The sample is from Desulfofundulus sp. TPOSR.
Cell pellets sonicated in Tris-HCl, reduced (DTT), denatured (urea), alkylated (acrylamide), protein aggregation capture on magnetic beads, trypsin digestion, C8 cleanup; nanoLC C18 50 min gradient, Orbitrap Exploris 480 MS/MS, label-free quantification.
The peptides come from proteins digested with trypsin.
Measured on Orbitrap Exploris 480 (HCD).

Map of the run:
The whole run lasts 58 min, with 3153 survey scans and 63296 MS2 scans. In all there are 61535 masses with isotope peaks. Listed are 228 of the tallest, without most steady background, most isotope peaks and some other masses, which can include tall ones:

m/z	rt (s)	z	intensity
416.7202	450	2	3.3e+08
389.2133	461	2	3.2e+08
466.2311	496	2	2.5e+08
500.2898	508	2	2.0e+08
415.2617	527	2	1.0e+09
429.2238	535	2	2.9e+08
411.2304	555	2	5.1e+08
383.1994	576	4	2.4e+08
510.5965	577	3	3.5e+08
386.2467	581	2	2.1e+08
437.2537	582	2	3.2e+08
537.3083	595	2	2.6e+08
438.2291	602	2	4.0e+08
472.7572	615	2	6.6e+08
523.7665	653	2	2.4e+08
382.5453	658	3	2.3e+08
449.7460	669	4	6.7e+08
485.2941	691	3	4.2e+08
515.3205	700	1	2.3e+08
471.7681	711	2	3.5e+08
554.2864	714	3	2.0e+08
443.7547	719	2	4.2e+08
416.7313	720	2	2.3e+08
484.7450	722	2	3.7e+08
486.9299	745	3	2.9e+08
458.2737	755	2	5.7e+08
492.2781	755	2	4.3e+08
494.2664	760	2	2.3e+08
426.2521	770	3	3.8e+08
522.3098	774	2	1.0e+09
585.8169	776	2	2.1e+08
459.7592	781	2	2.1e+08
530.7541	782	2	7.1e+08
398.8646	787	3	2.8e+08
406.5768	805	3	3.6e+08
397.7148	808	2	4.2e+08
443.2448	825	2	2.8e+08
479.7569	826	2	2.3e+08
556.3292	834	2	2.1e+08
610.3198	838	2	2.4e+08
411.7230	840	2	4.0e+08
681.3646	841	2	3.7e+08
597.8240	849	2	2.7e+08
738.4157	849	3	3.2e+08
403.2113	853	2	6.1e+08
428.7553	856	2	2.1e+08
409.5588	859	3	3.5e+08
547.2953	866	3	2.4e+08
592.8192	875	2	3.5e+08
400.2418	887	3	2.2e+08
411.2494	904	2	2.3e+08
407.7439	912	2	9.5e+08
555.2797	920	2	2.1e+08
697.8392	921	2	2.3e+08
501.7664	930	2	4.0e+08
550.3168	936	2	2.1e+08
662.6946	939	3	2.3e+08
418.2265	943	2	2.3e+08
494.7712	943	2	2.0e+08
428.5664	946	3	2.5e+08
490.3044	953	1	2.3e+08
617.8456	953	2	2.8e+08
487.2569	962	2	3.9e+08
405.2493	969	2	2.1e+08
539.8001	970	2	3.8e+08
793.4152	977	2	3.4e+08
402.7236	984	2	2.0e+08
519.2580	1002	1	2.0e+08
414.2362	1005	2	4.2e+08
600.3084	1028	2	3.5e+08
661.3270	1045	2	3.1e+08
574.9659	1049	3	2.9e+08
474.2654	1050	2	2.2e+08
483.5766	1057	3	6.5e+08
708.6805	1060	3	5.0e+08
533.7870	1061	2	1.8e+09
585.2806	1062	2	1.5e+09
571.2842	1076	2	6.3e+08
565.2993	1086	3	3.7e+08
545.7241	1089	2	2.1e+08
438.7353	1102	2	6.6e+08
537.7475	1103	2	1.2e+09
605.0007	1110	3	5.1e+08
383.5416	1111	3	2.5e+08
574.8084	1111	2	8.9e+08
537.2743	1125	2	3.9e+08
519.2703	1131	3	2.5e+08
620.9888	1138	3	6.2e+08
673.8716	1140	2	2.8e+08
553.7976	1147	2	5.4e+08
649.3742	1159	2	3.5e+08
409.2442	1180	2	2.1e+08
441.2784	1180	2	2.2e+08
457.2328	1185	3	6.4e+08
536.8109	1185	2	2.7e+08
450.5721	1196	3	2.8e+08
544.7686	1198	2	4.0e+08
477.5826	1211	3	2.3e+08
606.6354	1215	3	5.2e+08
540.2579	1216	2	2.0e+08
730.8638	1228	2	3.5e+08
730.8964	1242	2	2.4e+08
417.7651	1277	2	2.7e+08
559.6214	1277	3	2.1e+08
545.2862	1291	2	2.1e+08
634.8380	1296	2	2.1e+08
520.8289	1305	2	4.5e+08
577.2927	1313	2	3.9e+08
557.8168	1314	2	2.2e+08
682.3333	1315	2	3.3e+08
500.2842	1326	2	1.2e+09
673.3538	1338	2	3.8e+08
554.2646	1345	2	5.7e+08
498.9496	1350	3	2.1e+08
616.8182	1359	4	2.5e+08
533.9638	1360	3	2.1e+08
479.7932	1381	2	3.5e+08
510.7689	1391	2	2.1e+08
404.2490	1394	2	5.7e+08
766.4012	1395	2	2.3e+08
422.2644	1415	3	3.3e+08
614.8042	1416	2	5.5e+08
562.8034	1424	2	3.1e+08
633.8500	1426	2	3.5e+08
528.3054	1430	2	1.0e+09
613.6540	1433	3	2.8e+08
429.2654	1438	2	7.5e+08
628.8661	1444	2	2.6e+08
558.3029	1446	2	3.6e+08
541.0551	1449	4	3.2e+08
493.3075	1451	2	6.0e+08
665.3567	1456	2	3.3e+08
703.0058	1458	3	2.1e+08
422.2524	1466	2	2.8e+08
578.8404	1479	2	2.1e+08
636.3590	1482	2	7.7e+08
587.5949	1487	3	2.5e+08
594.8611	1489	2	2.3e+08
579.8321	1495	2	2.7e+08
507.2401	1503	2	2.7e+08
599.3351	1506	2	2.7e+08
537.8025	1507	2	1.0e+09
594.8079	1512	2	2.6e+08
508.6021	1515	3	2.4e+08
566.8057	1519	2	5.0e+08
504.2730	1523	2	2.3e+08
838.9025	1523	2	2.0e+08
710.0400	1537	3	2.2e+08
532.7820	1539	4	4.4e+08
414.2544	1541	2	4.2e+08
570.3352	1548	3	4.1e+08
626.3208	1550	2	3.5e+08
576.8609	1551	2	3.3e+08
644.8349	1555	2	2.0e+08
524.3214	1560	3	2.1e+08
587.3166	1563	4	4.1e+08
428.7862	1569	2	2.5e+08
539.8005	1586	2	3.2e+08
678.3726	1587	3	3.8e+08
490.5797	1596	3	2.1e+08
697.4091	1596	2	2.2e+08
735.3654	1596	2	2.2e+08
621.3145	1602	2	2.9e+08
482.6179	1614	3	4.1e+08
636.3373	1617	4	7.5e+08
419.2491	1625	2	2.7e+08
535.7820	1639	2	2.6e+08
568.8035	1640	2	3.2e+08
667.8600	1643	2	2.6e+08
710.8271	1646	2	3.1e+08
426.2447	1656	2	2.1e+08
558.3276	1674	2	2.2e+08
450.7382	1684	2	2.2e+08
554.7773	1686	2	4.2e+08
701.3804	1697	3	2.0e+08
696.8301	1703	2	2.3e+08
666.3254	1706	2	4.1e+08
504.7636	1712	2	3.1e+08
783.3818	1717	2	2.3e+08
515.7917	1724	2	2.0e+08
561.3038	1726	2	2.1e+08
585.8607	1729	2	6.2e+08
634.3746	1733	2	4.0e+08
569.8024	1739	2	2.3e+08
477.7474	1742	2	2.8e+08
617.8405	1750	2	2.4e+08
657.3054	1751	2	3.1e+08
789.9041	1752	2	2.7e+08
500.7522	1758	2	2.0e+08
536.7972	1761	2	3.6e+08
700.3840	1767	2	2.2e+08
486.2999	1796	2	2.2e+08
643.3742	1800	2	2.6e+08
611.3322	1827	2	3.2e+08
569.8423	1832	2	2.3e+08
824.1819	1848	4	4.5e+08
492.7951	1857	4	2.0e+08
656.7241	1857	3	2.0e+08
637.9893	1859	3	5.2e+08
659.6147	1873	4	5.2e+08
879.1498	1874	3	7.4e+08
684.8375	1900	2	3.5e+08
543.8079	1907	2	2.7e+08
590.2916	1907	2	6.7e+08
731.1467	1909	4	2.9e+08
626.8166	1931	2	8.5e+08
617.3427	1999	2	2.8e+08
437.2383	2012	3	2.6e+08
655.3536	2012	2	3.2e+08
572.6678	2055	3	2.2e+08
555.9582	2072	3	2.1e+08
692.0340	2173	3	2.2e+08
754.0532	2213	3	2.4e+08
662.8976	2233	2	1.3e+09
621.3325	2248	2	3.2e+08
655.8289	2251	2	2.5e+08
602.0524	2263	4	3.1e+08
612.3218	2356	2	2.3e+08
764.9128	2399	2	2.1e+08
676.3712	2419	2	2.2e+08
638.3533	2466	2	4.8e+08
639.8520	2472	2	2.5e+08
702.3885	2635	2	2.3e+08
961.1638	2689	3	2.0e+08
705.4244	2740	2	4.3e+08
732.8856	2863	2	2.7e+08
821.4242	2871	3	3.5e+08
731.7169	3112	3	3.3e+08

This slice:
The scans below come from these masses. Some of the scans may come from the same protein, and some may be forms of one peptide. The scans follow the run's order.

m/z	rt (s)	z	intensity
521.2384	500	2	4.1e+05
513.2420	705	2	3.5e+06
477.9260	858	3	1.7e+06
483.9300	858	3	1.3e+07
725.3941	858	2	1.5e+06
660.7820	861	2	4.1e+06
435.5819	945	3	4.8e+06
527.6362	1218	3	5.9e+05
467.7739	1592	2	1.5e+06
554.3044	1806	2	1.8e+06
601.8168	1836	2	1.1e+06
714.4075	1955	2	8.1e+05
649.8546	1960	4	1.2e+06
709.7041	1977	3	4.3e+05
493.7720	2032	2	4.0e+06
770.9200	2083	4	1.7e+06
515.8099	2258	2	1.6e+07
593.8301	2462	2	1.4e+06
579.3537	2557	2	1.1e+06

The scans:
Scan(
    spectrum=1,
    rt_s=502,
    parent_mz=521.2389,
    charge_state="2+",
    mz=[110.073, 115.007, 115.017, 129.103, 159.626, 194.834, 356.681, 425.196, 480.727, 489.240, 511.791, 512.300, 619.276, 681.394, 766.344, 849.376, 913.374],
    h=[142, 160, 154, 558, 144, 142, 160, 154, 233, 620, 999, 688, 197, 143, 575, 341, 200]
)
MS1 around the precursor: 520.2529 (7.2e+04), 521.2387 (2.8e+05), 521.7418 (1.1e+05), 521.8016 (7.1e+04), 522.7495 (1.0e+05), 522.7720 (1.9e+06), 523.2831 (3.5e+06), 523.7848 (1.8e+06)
Assignments:
y5: 619.28
y6: 766.34
y7: 913.37
y7-CH4SO: 849.38
precursor-CH4SO(2+): 489.24
Peptide call: KM[Oxidation]FEEGER
Confidence in the match: 90%
Other candidates: none close
Protein: a variant or close relative of Aspartate aminotransferase (SAMN02745219_03478, A0A1M6MMJ2, Desulfofundulus thermosubterraneus)

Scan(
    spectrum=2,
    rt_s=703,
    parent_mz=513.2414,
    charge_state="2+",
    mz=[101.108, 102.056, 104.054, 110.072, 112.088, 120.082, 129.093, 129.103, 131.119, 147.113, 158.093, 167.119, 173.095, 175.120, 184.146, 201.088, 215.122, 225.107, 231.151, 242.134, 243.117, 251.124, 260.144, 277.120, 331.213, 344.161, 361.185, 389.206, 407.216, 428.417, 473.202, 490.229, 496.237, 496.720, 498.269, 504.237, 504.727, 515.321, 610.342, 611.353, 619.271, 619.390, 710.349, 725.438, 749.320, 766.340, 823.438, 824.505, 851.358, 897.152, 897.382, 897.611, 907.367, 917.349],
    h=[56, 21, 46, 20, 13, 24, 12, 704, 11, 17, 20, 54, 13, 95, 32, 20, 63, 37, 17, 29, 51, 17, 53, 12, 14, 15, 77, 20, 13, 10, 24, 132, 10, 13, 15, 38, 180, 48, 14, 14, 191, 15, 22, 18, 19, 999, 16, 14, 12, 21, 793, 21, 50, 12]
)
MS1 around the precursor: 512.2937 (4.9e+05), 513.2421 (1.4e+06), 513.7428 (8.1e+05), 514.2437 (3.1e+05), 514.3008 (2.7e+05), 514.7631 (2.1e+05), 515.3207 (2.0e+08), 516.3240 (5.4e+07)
Compared with scan 1, the neutral mass is about 15.99 Da lighter. The peaks in common include that scan's y5 and y6. Shifted by that mass: that scan's y7 to 897.38.
Assignments:
y1: 175.12
y3: 361.19
y4: 490.23
y5: 619.27
y6: 766.34
y7: 897.38
b2: 260.14
b3: 407.22
b7: 851.36
y1-NH3: 158.09
y3-NH3: 344.16
y4-NH3: 473.20
y6-NH3: 749.32
b2-H2O: 242.13
b2-NH3: 243.12
b3-H2O: 389.21
a1: 101.11
precursor-H2O(2+): 504.24
precursor-NH3(2+): 504.73
int(FE): 277.12
imm E: 102.06
imm M: 104.05
imm R-NH3: 112.09
imm F: 120.08
Peptide call: KMFEEGER
Confidence in the match: 99%
Other candidates: none close
Protein: a variant or close relative of Aspartate aminotransferase (SAMN02745219_03478, A0A1M6MMJ2, Desulfofundulus thermosubterraneus)

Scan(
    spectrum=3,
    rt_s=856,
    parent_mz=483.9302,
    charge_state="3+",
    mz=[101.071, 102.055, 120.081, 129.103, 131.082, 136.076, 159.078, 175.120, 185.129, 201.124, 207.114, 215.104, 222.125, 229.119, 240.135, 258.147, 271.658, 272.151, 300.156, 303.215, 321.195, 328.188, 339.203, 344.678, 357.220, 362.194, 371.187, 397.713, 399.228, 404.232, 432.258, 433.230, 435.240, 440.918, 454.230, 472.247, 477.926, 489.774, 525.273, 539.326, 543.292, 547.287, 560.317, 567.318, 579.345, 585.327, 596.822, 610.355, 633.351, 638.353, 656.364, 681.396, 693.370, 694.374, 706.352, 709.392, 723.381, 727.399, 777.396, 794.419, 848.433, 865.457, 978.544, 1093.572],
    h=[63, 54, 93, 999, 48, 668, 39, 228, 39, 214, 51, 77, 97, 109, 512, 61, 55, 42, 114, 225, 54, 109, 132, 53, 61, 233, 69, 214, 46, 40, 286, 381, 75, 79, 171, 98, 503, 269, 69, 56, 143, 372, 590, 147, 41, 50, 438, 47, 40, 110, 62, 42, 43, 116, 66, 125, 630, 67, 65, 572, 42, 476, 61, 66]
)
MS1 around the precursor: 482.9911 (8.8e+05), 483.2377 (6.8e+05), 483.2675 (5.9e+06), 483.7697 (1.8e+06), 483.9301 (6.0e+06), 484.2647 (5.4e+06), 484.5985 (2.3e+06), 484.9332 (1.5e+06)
Assignments:
y1: 175.12
y2: 303.22
y3: 432.26
y4: 560.32
y5: 723.38
y5(2+): 362.19
y6: 794.42
y6(2+): 397.71
y7: 865.46
y7(2+): 433.23
y8: 978.54
y8(2+): 489.77
y9: 1093.57
y9(2+): 547.29
y10(2+): 596.82
y11(3+): 440.92
b2: 258.15
b4: 472.25
b5: 585.33
b6: 656.36
b7: 727.40
y4-NH3: 543.29
y4-H2O(2+): 271.66
y4-NH3(2+): 272.15
y5-NH3: 706.35
y6-NH3: 777.40
y7-NH3: 848.43
b2-H2O: 240.14
b3-H2O: 339.20
b4-H2O: 454.23
b5-H2O: 567.32
b6-H2O: 638.35
b7-H2O: 709.39
a1: 102.06
precursor-H2O(3+): 477.93
int(IA): 185.13
int(DI-CO): 201.12
int(VD): 215.10
int(DI): 229.12
int(DIA): 300.16
int(VDI): 328.19
int(VDIA): 399.23
imm Q: 101.07
imm Y: 136.08
Peptide call: EKVDIAAYQEKR
Confidence in the match: 99%
Other candidates: none close
Protein: Aspartate aminotransferase (SAMN02745219_03478, A0A1M6MMJ2, Desulfofundulus thermosubterraneus)

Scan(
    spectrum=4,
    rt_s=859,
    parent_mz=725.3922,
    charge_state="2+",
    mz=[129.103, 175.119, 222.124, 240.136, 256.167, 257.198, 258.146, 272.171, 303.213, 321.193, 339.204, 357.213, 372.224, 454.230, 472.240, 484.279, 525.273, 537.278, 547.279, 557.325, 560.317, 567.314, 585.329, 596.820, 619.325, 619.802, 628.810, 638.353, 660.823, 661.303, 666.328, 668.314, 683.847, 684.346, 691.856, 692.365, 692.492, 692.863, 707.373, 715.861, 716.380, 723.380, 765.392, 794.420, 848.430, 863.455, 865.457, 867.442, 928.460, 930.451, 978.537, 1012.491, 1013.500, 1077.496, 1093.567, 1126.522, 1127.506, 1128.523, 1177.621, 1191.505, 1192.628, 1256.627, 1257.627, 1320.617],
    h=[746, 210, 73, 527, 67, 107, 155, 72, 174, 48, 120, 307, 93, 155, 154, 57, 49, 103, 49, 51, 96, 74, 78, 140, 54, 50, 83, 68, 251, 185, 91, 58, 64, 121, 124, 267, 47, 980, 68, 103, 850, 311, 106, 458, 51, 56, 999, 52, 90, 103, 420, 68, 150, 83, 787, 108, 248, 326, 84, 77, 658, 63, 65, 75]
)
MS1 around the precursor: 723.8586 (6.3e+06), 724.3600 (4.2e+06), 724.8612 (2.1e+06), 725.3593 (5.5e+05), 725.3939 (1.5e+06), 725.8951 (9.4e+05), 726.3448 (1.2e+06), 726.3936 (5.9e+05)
The same neutral mass as scan 3, in a different charge state and at about the same time. Recurring here: scan 3's y2, y4, y5, y6, y7, y8, y9 and y10(2+).
Assignments:
y1: 175.12
y2: 303.21
y4: 560.32
y5: 723.38
y6: 794.42
y7: 865.46
y8: 978.54
y9: 1093.57
y10: 1192.63
y10(2+): 596.82
b2: 258.15
b3: 357.21
b4: 472.24
b5: 585.33
y7-NH3: 848.43
b2-H2O: 240.14
b3-H2O: 339.20
b4-H2O: 454.23
b5-H2O: 567.31
b6-H2O: 638.35
precursor-H2O(2+): 716.38
int(IAA): 256.17
Peptide call: EKVDIAAYQEKR
Confidence in the match: 99%
Other candidates: none close
Protein: Aspartate aminotransferase (SAMN02745219_03478, A0A1M6MMJ2, Desulfofundulus thermosubterraneus)
Probably co-isolated: KKDM[Oxidation]YVEFGGTR (2+, m/z 723.86): b2 257.20, b3 372.22, y5 537.28, y7 765.39, y8 928.46

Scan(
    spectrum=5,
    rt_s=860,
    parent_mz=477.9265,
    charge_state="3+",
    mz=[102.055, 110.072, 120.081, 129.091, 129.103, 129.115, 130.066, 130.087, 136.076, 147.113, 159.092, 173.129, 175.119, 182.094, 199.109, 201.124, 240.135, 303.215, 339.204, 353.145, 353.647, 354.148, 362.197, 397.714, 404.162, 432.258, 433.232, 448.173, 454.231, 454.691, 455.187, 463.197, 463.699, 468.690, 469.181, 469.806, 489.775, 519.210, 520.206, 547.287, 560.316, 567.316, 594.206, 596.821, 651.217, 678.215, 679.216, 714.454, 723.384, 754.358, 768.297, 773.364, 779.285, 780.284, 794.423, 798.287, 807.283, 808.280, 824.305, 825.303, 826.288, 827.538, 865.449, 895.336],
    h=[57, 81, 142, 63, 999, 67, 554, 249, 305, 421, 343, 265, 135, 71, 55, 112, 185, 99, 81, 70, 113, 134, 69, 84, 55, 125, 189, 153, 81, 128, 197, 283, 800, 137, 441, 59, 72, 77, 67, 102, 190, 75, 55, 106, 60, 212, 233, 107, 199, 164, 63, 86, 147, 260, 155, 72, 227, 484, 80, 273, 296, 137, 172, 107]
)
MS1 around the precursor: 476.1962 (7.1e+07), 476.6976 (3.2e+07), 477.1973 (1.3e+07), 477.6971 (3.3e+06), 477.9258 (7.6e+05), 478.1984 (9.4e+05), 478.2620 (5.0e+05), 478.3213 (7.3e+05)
Against scan 3, the neutral mass is about 18.01 Da lighter. The peaks in common include scan 3's y5(2+), y6, y6(2+), y7, y7(2+), y8(2+), y9(2+) and y10(2+). Shifted by that mass: scan 3's b2 to 240.14, b4 to 454.23, b5 to 567.32.
Assignments:
y1: 175.12
y2: 303.22
y3: 432.26
y4: 560.32
y5: 723.38
y5(2+): 362.20
y6: 794.42
y6(2+): 397.71
y7: 865.45
y7(2+): 433.23
y8(2+): 489.78
y9(2+): 547.29
y10(2+): 596.82
b2: 240.14
b3: 339.20
b4: 454.23
b5: 567.32
imm E: 102.06
imm R: 129.12
imm Y: 136.08
Peptide call: [Glu->pyro-Glu]-EKVDIAAYQEKR
Confidence in the match: 60%
Other candidates: none close
Protein: Aspartate aminotransferase (SAMN02745219_03478, A0A1M6MMJ2, Desulfofundulus thermosubterraneus), if the peptide is right

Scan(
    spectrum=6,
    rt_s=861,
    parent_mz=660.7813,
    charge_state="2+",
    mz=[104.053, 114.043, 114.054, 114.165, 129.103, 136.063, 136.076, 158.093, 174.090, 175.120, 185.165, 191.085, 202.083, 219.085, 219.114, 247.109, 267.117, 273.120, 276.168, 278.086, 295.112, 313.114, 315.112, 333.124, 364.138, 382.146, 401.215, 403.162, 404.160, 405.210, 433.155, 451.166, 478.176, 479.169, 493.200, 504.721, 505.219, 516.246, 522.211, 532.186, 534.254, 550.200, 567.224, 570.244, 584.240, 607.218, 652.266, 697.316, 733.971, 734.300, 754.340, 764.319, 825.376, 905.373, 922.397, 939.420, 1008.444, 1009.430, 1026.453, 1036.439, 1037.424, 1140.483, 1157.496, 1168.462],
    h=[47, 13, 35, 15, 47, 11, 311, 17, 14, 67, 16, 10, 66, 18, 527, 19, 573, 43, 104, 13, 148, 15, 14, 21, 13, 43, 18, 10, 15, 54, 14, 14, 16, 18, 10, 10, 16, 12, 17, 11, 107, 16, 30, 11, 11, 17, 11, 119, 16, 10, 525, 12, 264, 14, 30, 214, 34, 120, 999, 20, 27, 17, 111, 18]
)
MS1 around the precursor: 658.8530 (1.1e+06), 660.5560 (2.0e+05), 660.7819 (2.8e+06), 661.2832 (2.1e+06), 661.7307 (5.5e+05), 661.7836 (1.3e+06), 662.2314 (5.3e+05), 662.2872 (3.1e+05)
Assignments:
y1: 175.12
y2: 276.17
y3: 405.21
y4: 534.25
y5: 697.32
y6: 754.34
y7: 825.38
y8: 939.42
y9: 1026.45
y10: 1157.50
b2: 295.11
b3: 382.15
b5: 567.22
y1-NH3: 158.09
y4-H2O: 516.25
y8-NH3: 922.40
y9-H2O: 1008.44
y9-NH3: 1009.43
y9-H2O(2+): 504.72
y9-NH3(2+): 505.22
y10-H2O(2+): 570.24
b3-H2O: 364.14
b4-H2O: 478.18
b5-NH3: 550.20
b6-NH3: 607.22
a2: 267.12
precursor-NH3(2+): 652.27
int(SN): 202.08
int(SNA): 273.12
int(MSN-H2O): 315.11
int(MSN): 333.12
int(MSNA): 404.16
imm M: 104.05
imm Y: 136.08
Peptide call: YMSNAGYEETR
Confidence in the match: 99%
Other candidates: none close
Protein: Aspartate aminotransferase (SAMN02745219_03478, A0A1M6MMJ2, Desulfofundulus thermosubterraneus)

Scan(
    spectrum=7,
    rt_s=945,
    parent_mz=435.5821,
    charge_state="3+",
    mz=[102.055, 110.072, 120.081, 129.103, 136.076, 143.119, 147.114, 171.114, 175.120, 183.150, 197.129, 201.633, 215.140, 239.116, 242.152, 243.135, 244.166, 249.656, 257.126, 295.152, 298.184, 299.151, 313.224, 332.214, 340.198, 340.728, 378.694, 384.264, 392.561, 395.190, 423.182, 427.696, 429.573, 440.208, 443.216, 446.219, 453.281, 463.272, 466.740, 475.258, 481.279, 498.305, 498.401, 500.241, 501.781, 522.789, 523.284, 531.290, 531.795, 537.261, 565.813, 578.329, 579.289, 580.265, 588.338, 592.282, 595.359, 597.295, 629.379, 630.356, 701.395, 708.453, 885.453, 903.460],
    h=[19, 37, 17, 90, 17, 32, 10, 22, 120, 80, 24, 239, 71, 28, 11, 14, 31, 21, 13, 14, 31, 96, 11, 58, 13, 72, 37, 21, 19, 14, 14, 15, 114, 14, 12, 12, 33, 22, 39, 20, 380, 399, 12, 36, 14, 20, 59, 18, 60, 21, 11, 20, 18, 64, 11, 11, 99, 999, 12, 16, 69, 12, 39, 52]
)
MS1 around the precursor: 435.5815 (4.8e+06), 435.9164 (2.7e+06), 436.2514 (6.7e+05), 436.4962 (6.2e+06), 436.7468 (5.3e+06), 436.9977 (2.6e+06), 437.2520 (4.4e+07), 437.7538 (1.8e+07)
Assignments:
y1: 175.12
y3: 443.22
y4: 500.24
y5: 597.30
y5(2+): 299.15
b3: 313.22
b4: 384.26
b5: 498.31
b5(2+): 249.66
b6: 595.36
b6(2+): 298.18
b11(2+): 565.81
y2-NH3: 295.15
y5-NH3: 580.27
b5-NH3: 481.28
b6-NH3: 578.33
int(AAN): 257.13
int(PGMH): 423.18
imm H: 110.07
Peptide call: KLAANPIPGMHR
Confidence in the match: 99%
Other candidates: none close
Protein: Aspartate aminotransferase (SAMN02745219_03478, A0A1M6MMJ2, Desulfofundulus thermosubterraneus)

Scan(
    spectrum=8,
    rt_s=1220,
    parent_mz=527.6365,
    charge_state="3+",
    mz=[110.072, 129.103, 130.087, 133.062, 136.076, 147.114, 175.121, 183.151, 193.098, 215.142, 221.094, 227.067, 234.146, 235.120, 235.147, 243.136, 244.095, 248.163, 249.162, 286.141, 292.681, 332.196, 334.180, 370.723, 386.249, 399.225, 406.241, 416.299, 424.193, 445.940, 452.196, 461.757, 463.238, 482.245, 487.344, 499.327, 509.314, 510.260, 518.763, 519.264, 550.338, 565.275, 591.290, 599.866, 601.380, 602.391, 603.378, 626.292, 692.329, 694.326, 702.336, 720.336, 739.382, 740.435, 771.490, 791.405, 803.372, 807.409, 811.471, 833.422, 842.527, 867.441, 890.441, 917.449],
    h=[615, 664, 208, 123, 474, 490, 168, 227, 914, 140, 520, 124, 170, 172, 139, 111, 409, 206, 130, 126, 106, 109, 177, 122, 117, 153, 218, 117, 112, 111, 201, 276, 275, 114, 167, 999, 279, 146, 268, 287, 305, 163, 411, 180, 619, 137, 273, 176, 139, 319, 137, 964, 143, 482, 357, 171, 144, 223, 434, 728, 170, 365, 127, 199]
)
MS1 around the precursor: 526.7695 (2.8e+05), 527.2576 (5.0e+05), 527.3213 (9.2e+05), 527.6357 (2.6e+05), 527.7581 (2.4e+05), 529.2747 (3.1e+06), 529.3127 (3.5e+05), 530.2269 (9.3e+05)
Assignments:
y1: 175.12
y3: 416.30
y4: 487.34
y5: 601.38
y7: 771.49
y7(2+): 386.25
y8: 842.53
y11(2+): 550.34
y12(2+): 599.87
y13(3+): 445.94
b5: 482.25
b7: 626.29
b8: 739.38
b10: 867.44
y5-NH3(2+): 292.68
imm H: 110.07
Peptide call: SSAHVGSLAGLNALKR
Confidence in the match: 99%
Other candidates: none close
Protein: Molybdopterin molybdenumtransferase (GFC01_00415, A0A6N7ILB3, Desulfofundulus thermobenzoicus)

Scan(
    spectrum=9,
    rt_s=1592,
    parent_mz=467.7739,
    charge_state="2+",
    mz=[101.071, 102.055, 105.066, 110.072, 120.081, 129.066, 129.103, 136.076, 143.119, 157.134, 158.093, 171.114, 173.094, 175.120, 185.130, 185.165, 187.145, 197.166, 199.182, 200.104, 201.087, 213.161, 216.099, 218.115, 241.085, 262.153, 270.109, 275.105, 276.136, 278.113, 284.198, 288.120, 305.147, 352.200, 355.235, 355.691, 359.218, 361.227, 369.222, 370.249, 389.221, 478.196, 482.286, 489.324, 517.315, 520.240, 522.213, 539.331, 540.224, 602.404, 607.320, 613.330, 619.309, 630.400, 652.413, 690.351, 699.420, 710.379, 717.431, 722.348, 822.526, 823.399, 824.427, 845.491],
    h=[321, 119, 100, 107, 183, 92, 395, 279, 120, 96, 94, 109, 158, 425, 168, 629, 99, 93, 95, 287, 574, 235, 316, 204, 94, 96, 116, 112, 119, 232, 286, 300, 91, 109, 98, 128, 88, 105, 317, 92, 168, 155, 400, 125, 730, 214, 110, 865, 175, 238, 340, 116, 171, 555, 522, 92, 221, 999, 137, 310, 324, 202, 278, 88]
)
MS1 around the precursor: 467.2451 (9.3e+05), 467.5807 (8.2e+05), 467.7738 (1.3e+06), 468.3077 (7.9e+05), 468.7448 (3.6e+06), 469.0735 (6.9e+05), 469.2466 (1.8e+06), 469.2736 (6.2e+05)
Assignments:
y2: 218.12
y3: 305.15
b4: 370.25
b5: 517.32
b6: 630.40
b7: 717.43
b7(2+): 359.22
b8: 845.49
y2-H2O: 200.10
y2-NH3: 201.09
y3-NH3: 288.12
b7-H2O: 699.42
a5: 489.32
a6: 602.40
int(AGF): 276.14
int(IAGF): 389.22
imm Q: 101.07
imm F: 120.08
Peptide call: KIAGFLSQA
Confidence in the match: 99%
Other candidates: none close
Protein: Aspartate aminotransferase (SAMN02745219_03478, A0A1M6MMJ2, Desulfofundulus thermosubterraneus)

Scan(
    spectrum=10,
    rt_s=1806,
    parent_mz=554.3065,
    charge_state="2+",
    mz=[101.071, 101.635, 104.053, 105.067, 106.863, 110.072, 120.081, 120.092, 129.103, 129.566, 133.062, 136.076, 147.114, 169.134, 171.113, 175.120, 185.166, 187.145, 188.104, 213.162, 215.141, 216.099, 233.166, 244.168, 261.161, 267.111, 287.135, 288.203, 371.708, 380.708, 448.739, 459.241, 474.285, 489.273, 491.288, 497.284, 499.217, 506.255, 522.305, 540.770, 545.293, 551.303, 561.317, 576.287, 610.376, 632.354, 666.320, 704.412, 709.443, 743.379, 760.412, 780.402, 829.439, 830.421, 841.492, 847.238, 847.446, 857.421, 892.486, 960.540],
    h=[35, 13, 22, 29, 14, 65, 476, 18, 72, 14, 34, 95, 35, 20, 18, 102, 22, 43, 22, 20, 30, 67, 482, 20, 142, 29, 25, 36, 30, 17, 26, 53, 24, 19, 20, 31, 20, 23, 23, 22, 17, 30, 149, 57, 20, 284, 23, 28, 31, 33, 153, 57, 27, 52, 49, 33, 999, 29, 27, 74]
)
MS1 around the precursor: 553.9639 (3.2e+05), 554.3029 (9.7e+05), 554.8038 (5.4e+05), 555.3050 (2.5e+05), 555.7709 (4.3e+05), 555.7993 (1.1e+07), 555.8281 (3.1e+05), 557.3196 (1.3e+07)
Assignments:
y1: 175.12
y2: 288.20
y3: 474.29
y4: 561.32
y5: 632.35
y6: 760.41
y6(2+): 380.71
y7: 847.45
b2: 261.16
y6-H2O(2+): 371.71
y7-H2O: 829.44
y7-NH3: 830.42
a2: 233.17
precursor-H2O(2+): 545.29
int(SQ-CO): 188.10
int(SQ): 216.10
int(SQA): 287.14
imm Q: 101.07
imm F: 120.08
Peptide call: FLSQASWIR
Confidence in the match: 99%
Other candidates: none close
Protein: Aspartate aminotransferase (SAMN02745219_03478, A0A1M6MMJ2, Desulfofundulus thermosubterraneus)

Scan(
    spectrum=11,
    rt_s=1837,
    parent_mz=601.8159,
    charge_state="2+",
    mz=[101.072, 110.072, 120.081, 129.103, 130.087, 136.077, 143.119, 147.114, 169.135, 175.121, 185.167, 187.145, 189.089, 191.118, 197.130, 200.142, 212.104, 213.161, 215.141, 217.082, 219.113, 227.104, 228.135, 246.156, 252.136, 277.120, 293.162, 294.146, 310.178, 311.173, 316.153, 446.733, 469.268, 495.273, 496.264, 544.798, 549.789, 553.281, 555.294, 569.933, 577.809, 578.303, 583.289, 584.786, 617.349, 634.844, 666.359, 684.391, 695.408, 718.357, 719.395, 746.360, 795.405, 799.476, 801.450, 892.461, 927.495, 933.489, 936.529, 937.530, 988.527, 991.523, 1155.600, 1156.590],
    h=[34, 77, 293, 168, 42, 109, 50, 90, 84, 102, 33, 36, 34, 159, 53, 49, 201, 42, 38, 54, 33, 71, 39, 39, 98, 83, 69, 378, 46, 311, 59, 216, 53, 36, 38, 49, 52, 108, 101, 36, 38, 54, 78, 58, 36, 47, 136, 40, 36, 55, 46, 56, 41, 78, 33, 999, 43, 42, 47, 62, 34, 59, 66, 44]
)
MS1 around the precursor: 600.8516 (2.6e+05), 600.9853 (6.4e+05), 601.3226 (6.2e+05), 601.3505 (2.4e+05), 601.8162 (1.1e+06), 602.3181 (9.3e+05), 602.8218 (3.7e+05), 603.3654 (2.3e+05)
Assignments:
y1: 147.11
y2: 310.18
y3: 496.26
y4: 553.28
y5: 666.36
y6: 795.41
y7: 892.46
y7(2+): 446.73
y8: 991.52
y9(2+): 544.80
b2: 212.10
b3: 311.17
y1-H2O: 129.10
y1-NH3: 130.09
b3-H2O: 293.16
b3-NH3: 294.15
int(PV-CO): 169.14
int(PV): 197.13
int(PE): 227.10
int(PEIGW): 583.29
imm Y: 136.08
Peptide call: NPVPEIGWYK
Confidence in the match: 99%
Other candidates: none close
Protein: Type 1 glutamine amidotransferase (GFC01_14835, A0A6N7ITX9, Desulfofundulus thermobenzoicus)

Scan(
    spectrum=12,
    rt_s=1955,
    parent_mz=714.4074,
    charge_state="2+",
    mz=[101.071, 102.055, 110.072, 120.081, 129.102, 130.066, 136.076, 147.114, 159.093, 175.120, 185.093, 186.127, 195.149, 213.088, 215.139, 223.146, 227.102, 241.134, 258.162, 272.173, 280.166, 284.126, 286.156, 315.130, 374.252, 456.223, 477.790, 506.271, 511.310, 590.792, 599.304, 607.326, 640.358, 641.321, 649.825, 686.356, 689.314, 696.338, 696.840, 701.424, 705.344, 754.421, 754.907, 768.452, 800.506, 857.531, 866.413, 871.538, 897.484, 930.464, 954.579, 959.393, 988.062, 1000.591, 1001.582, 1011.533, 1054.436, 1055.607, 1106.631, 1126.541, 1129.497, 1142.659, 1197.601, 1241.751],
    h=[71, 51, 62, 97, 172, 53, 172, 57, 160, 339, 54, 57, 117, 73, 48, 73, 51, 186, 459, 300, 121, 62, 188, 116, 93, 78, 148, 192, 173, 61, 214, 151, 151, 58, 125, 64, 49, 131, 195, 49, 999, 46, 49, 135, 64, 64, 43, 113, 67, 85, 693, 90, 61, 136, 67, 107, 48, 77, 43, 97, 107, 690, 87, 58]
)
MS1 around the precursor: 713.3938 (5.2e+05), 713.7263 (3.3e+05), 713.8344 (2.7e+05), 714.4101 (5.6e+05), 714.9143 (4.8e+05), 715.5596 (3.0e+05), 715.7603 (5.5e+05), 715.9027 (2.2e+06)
Assignments:
y1: 175.12
y8: 857.53
y9: 954.58
y9(2+): 477.79
y10: 1055.61
y11: 1142.66
b2: 286.16
b4-H2O: 456.22
a2: 258.16
imm Q: 101.07
imm W: 159.09
Peptide call: WVSTPSLQLVAAR
Confidence in the match: 90%
Other candidates: none close
Protein: Carboxyl-terminal processing protease (SAMN02745219_01419, A0A1M6FAD3, Desulfofundulus thermosubterraneus)

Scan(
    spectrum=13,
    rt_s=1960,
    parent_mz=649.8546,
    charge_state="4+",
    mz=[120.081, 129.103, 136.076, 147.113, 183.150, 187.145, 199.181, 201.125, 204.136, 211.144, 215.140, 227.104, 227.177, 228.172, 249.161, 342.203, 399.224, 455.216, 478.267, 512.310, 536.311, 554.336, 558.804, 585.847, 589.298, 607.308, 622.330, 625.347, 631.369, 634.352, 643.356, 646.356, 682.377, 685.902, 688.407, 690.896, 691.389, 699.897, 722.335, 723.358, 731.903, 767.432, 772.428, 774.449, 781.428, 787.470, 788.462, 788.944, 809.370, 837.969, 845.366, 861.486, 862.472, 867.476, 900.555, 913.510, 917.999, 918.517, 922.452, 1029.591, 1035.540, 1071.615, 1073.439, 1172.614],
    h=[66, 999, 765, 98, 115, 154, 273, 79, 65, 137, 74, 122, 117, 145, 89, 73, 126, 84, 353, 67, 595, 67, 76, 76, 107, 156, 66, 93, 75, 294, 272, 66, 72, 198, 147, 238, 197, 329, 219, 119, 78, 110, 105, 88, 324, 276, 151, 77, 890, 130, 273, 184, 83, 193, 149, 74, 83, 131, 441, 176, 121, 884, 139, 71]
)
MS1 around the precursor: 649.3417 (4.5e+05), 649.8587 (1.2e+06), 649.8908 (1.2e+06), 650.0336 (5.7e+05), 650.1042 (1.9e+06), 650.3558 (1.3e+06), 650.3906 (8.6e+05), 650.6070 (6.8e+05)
Assignments:
y1: 147.11
y4: 478.27
y5: 607.31
y6: 722.34
y7: 809.37
y8: 922.45
y9: 1035.54
b2: 227.18
b3: 342.20
b8: 913.51
b12(2+): 643.36
b13(2+): 699.90
b14(2+): 781.43
b15(2+): 837.97
y1-H2O: 129.10
y2-NH3: 201.13
y5-H2O: 589.30
b7-NH3: 767.43
b12-H2O(2+): 634.35
b13-H2O(2+): 690.90
b13-NH3(2+): 691.39
b14-H2O(2+): 772.43
a2: 199.18
int(TI-CO): 187.15
int(TI): 215.14
int(EP): 227.10
imm Y: 136.08
Peptide call: LLDKKGQ[Deamidated]ELGTTIYLISDEPYAK
Confidence in the match: 95%
Other candidates: none close
Protein: a variant or close relative of Aspartate aminotransferase (SAMN02745219_03478, A0A1M6MMJ2, Desulfofundulus thermosubterraneus)

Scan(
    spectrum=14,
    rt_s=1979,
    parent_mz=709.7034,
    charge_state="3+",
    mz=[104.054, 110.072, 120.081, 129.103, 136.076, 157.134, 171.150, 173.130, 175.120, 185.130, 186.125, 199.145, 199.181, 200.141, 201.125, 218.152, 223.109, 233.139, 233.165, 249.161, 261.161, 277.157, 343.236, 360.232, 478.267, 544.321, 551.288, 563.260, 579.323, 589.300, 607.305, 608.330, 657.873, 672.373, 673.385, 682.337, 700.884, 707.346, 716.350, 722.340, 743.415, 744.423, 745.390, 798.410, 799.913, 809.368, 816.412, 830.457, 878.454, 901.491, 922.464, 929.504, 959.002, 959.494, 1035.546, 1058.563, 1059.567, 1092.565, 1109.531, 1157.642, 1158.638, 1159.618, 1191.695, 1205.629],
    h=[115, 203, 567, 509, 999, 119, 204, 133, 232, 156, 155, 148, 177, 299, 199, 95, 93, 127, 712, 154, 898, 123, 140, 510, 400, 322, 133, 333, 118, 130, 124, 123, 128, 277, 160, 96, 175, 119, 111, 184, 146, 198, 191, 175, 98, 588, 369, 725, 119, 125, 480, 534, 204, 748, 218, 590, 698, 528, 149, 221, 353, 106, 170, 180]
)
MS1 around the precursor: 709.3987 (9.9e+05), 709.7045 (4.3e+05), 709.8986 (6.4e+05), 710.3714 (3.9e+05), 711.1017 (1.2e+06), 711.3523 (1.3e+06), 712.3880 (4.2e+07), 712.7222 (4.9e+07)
Compared with scan 13, this peptide measures about 469.30 Da lighter. The peaks in common include scan 13's y4, y5, y6, y7, y8 and y9.
Assignments:
y2: 218.15
y4: 478.27
y5: 607.31
y6: 722.34
y7: 809.37
y8: 922.46
y9: 1035.55
b2: 186.13
b8: 816.41
b9: 929.50
b10: 1092.57
b11: 1205.63
y1-H2O: 129.10
y2-H2O: 200.14
y2-NH3: 201.13
y5-H2O: 589.30
b8-H2O: 798.41
imm Y: 136.08
Peptide call: KGQ[Deamidated]ELGTTIYLISDEPYAK
Confidence in the match: 90%
Other candidates: none close
Protein: a variant or close relative of Aspartate aminotransferase (SAMN02745219_03478, A0A1M6MMJ2, Desulfofundulus thermosubterraneus)

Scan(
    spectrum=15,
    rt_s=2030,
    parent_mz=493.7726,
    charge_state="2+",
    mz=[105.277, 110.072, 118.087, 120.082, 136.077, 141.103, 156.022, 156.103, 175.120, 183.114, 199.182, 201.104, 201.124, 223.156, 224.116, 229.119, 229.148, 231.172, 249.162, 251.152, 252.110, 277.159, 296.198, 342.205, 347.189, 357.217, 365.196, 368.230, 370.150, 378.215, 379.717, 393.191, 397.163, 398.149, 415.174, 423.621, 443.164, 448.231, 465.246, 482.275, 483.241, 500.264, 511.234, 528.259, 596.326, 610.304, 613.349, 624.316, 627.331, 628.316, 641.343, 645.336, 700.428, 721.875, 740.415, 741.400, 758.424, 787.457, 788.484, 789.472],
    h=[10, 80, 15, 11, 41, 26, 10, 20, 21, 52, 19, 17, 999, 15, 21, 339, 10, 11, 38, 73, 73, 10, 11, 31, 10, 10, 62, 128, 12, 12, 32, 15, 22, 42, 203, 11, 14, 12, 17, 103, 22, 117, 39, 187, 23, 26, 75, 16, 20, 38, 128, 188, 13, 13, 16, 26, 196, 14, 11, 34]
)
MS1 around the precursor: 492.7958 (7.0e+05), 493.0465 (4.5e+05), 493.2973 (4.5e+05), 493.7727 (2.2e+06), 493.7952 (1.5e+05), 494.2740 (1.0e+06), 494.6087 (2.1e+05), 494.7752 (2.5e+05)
Assignments:
y1: 118.09
y2: 231.17
y3: 368.23
y4: 482.28
y5: 645.34
y6: 758.42
y6(2+): 379.72
b2: 229.12
b3: 342.21
y4-NH3: 465.25
y5-NH3: 628.32
y6-NH3: 741.40
a2: 201.12
int(HL-CO): 223.16
int(NH-CO): 224.12
int(HL): 251.15
int(NH): 252.11
int(NHL): 365.20
int(YNH): 415.17
int(LYNH): 528.26
imm H: 110.07
imm Y: 136.08
Peptide call: DLLYNHLV
Confidence in the match: 99%
Other candidates: none close
Protein: Aspartate aminotransferase (SAMN02745219_03478, A0A1M6MMJ2, Desulfofundulus thermosubterraneus)

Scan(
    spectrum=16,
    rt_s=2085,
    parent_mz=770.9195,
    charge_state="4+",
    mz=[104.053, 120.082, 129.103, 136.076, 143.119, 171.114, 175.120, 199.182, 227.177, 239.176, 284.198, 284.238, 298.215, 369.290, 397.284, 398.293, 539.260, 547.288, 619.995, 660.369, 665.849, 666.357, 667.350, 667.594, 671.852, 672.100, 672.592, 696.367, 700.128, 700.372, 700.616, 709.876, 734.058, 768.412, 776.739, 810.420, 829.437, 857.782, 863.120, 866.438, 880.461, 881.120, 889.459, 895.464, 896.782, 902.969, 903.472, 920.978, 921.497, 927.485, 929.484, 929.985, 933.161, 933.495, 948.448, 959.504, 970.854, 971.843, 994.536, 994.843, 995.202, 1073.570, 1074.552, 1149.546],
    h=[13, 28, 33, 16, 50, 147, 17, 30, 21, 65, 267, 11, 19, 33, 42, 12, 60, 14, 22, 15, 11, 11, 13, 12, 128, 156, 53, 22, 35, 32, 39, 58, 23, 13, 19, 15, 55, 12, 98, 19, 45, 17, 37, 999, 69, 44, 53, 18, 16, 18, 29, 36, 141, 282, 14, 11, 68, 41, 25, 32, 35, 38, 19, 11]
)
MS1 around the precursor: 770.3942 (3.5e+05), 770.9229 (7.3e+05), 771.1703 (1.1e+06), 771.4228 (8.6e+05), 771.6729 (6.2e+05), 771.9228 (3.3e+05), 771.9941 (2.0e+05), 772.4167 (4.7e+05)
Assignments:
y1: 175.12
y4: 539.26
y7: 880.46
y10: 1149.55
y12(2+): 709.88
y16(2+): 929.48
y16(3+): 620.00
y20(3+): 776.74
y21(3+): 810.42
y22(3+): 829.44
y23(3+): 863.12
y24(3+): 895.46
y25(3+): 933.16
y26(3+): 970.85
y27(3+): 994.54
b2: 171.11
b3: 284.20
b4: 397.28
y16-NH3(2+): 920.98
a2: 143.12
a4: 369.29
int(IL-CO): 199.18
int(IL): 227.18
int(AIL): 298.22
imm Y: 136.08
y16(2+) isotope: 929.99
y25(3+) isotope: 933.50
Peptide call: VAILPTGTELVEPGRELRPGDIIDYNSR
Confidence in the match: 98%
Other candidates: none close
Protein: Molybdopterin molybdenumtransferase (GFC01_00415, A0A6N7ILB3, Desulfofundulus thermobenzoicus)

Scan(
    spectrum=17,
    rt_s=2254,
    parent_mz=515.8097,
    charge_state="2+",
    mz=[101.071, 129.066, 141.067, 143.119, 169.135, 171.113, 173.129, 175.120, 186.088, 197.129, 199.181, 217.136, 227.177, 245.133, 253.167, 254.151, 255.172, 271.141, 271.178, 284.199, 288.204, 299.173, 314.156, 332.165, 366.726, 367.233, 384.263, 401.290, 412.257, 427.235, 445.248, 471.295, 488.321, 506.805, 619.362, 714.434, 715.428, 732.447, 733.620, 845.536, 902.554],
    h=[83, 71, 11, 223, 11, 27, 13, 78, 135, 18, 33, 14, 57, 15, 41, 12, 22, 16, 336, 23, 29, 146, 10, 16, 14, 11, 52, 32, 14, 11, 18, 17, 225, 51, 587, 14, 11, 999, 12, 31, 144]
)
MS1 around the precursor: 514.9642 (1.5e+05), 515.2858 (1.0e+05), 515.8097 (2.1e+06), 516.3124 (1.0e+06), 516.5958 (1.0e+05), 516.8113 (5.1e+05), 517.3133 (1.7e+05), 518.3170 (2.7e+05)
Assignments:
y1: 175.12
y2: 288.20
y3: 401.29
y4: 488.32
y5: 619.36
y6: 732.45
y6(2+): 366.73
y7: 845.54
y8: 902.55
b2: 129.07
b3: 186.09
b4: 299.17
b5: 412.26
y2-NH3: 271.18
y3-NH3: 384.26
y4-NH3: 471.30
y6-H2O: 714.43
a2: 101.07
precursor-H2O(2+): 506.81
int(GI-CO): 143.12
int(GI): 171.11
int(II-CO): 199.18
int(IM-CO): 217.14
int(II): 227.18
int(IM): 245.13
int(GII): 284.20
int(IMS-H2O): 314.16
int(IMS): 332.17
int(IIMS): 445.25
Peptide call: GAGIIMSLIR
Confidence in the match: 99%
Other candidates: none close
Protein: Molybdopterin molybdenumtransferase (GFC01_00415, A0A6N7ILB3, Desulfofundulus thermobenzoicus)

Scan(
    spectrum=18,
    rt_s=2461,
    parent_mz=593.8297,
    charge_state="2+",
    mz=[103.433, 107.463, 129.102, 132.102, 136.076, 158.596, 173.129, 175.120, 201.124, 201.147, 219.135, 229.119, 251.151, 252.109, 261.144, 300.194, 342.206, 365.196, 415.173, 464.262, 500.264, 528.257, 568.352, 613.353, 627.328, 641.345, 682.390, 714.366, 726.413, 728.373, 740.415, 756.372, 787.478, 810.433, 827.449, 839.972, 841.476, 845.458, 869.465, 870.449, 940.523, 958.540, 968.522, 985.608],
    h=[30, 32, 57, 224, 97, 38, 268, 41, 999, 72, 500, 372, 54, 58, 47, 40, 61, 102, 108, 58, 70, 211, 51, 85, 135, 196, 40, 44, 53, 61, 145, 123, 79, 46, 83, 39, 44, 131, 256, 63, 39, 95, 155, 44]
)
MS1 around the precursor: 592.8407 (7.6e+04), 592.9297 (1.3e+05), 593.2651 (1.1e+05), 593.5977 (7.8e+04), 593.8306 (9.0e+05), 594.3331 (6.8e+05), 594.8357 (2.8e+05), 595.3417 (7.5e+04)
Compared with scan 15, the neutral mass is about 200.11 Da heavier. Recurring here: that scan's b2 and b3. Moved by the same mass: scan 15's y3 to 568.35 (y5 here), y4 to 682.39 (y6 here), y5 to 845.46 (y7 here), y6 to 958.54 (y8 here).
Assignments:
y1: 132.10
y2: 219.14
y5: 568.35
y6: 682.39
y7: 845.46
y8: 958.54
b2: 229.12
b3: 342.21
b6: 756.37
b7: 869.47
b8: 968.52
y3-H2O: 300.19
y7-H2O: 827.45
y8-H2O: 940.52
a2: 201.12
a6: 728.37
int(HL): 251.15
int(NH): 252.11
int(NHL): 365.20
int(YNH): 415.17
int(NHLV): 464.26
int(LYNH): 528.26
imm Y: 136.08
Peptide call: DLLYNHLVSL
Confidence in the match: 99%
Other candidates: none close
Protein: Aspartate aminotransferase (SAMN02745219_03478, A0A1M6MMJ2, Desulfofundulus thermosubterraneus)

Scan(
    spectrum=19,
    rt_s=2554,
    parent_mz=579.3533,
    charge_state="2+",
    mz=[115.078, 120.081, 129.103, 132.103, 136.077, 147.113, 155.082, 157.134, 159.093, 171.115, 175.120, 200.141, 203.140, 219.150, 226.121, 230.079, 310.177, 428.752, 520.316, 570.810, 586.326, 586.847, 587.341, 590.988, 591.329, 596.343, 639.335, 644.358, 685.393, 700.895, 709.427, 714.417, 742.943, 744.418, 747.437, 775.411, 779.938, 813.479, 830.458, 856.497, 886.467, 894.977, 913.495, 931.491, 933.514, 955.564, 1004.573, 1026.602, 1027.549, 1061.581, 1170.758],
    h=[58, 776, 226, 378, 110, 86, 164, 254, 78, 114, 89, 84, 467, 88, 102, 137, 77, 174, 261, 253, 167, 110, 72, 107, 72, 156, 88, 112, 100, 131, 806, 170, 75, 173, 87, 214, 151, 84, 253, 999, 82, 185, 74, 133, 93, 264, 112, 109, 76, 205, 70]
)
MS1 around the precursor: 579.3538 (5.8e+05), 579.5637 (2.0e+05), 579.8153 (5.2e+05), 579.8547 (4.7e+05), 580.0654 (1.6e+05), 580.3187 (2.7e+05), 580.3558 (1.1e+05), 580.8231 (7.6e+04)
Assignments: none made
Peptide call: no peptide assigned

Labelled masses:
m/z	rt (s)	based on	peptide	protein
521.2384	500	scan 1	KM[Oxidation]FEEGER	a variant or close relative of Aspartate aminotransferase (A0A1M6MMJ2)
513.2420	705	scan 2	KMFEEGER	a variant or close relative of Aspartate aminotransferase (A0A1M6MMJ2)
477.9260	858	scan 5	[Glu->pyro-Glu]-EKVDIAAYQEKR (uncertain)	Aspartate aminotransferase (A0A1M6MMJ2), if the peptide is right
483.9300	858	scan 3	EKVDIAAYQEKR	Aspartate aminotransferase (A0A1M6MMJ2)
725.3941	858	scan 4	EKVDIAAYQEKR	Aspartate aminotransferase (A0A1M6MMJ2)
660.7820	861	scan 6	YMSNAGYEETR	Aspartate aminotransferase (A0A1M6MMJ2)
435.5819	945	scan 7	KLAANPIPGMHR	Aspartate aminotransferase (A0A1M6MMJ2)
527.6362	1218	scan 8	SSAHVGSLAGLNALKR	Molybdopterin molybdenumtransferase (A0A6N7ILB3)
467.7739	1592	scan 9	KIAGFLSQA	Aspartate aminotransferase (A0A1M6MMJ2)
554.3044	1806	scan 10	FLSQASWIR	Aspartate aminotransferase (A0A1M6MMJ2)
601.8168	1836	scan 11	NPVPEIGWYK	Type 1 glutamine amidotransferase (A0A6N7ITX9)
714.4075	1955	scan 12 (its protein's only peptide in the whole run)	WVSTPSLQLVAAR	Carboxyl-terminal processing protease (A0A1M6FAD3) (rests on one peptide)
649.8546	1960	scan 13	LLDKKGQ[Deamidated]ELGTTIYLISDEPYAK	a variant or close relative of Aspartate aminotransferase (A0A1M6MMJ2)
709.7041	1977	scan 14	KGQ[Deamidated]ELGTTIYLISDEPYAK	a variant or close relative of Aspartate aminotransferase (A0A1M6MMJ2)
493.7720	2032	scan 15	DLLYNHLV	Aspartate aminotransferase (A0A1M6MMJ2)
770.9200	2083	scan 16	VAILPTGTELVEPGRELRPGDIIDYNSR	Molybdopterin molybdenumtransferase (A0A6N7ILB3)
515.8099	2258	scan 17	GAGIIMSLIR	Molybdopterin molybdenumtransferase (A0A6N7ILB3)
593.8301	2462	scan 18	DLLYNHLVSL	Aspartate aminotransferase (A0A1M6MMJ2)
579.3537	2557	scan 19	unknown	-

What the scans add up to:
- Scans 1, 2, 3, 4, 6, 7, 9, 10, 13, 14, 15 and 18: 10 peptides of Aspartate aminotransferase (SAMN02745219_03478, A0A1M6MMJ2, Desulfofundulus thermosubterraneus) or of its close relatives. Scan 5 may belong here too.
- Scans 8, 16 and 17: 3 peptides of Molybdopterin molybdenumtransferase (GFC01_00415, A0A6N7ILB3, Desulfofundulus thermobenzoicus). These scans cover residues 185-212, 372-381 and 443-458 of its 647 residues.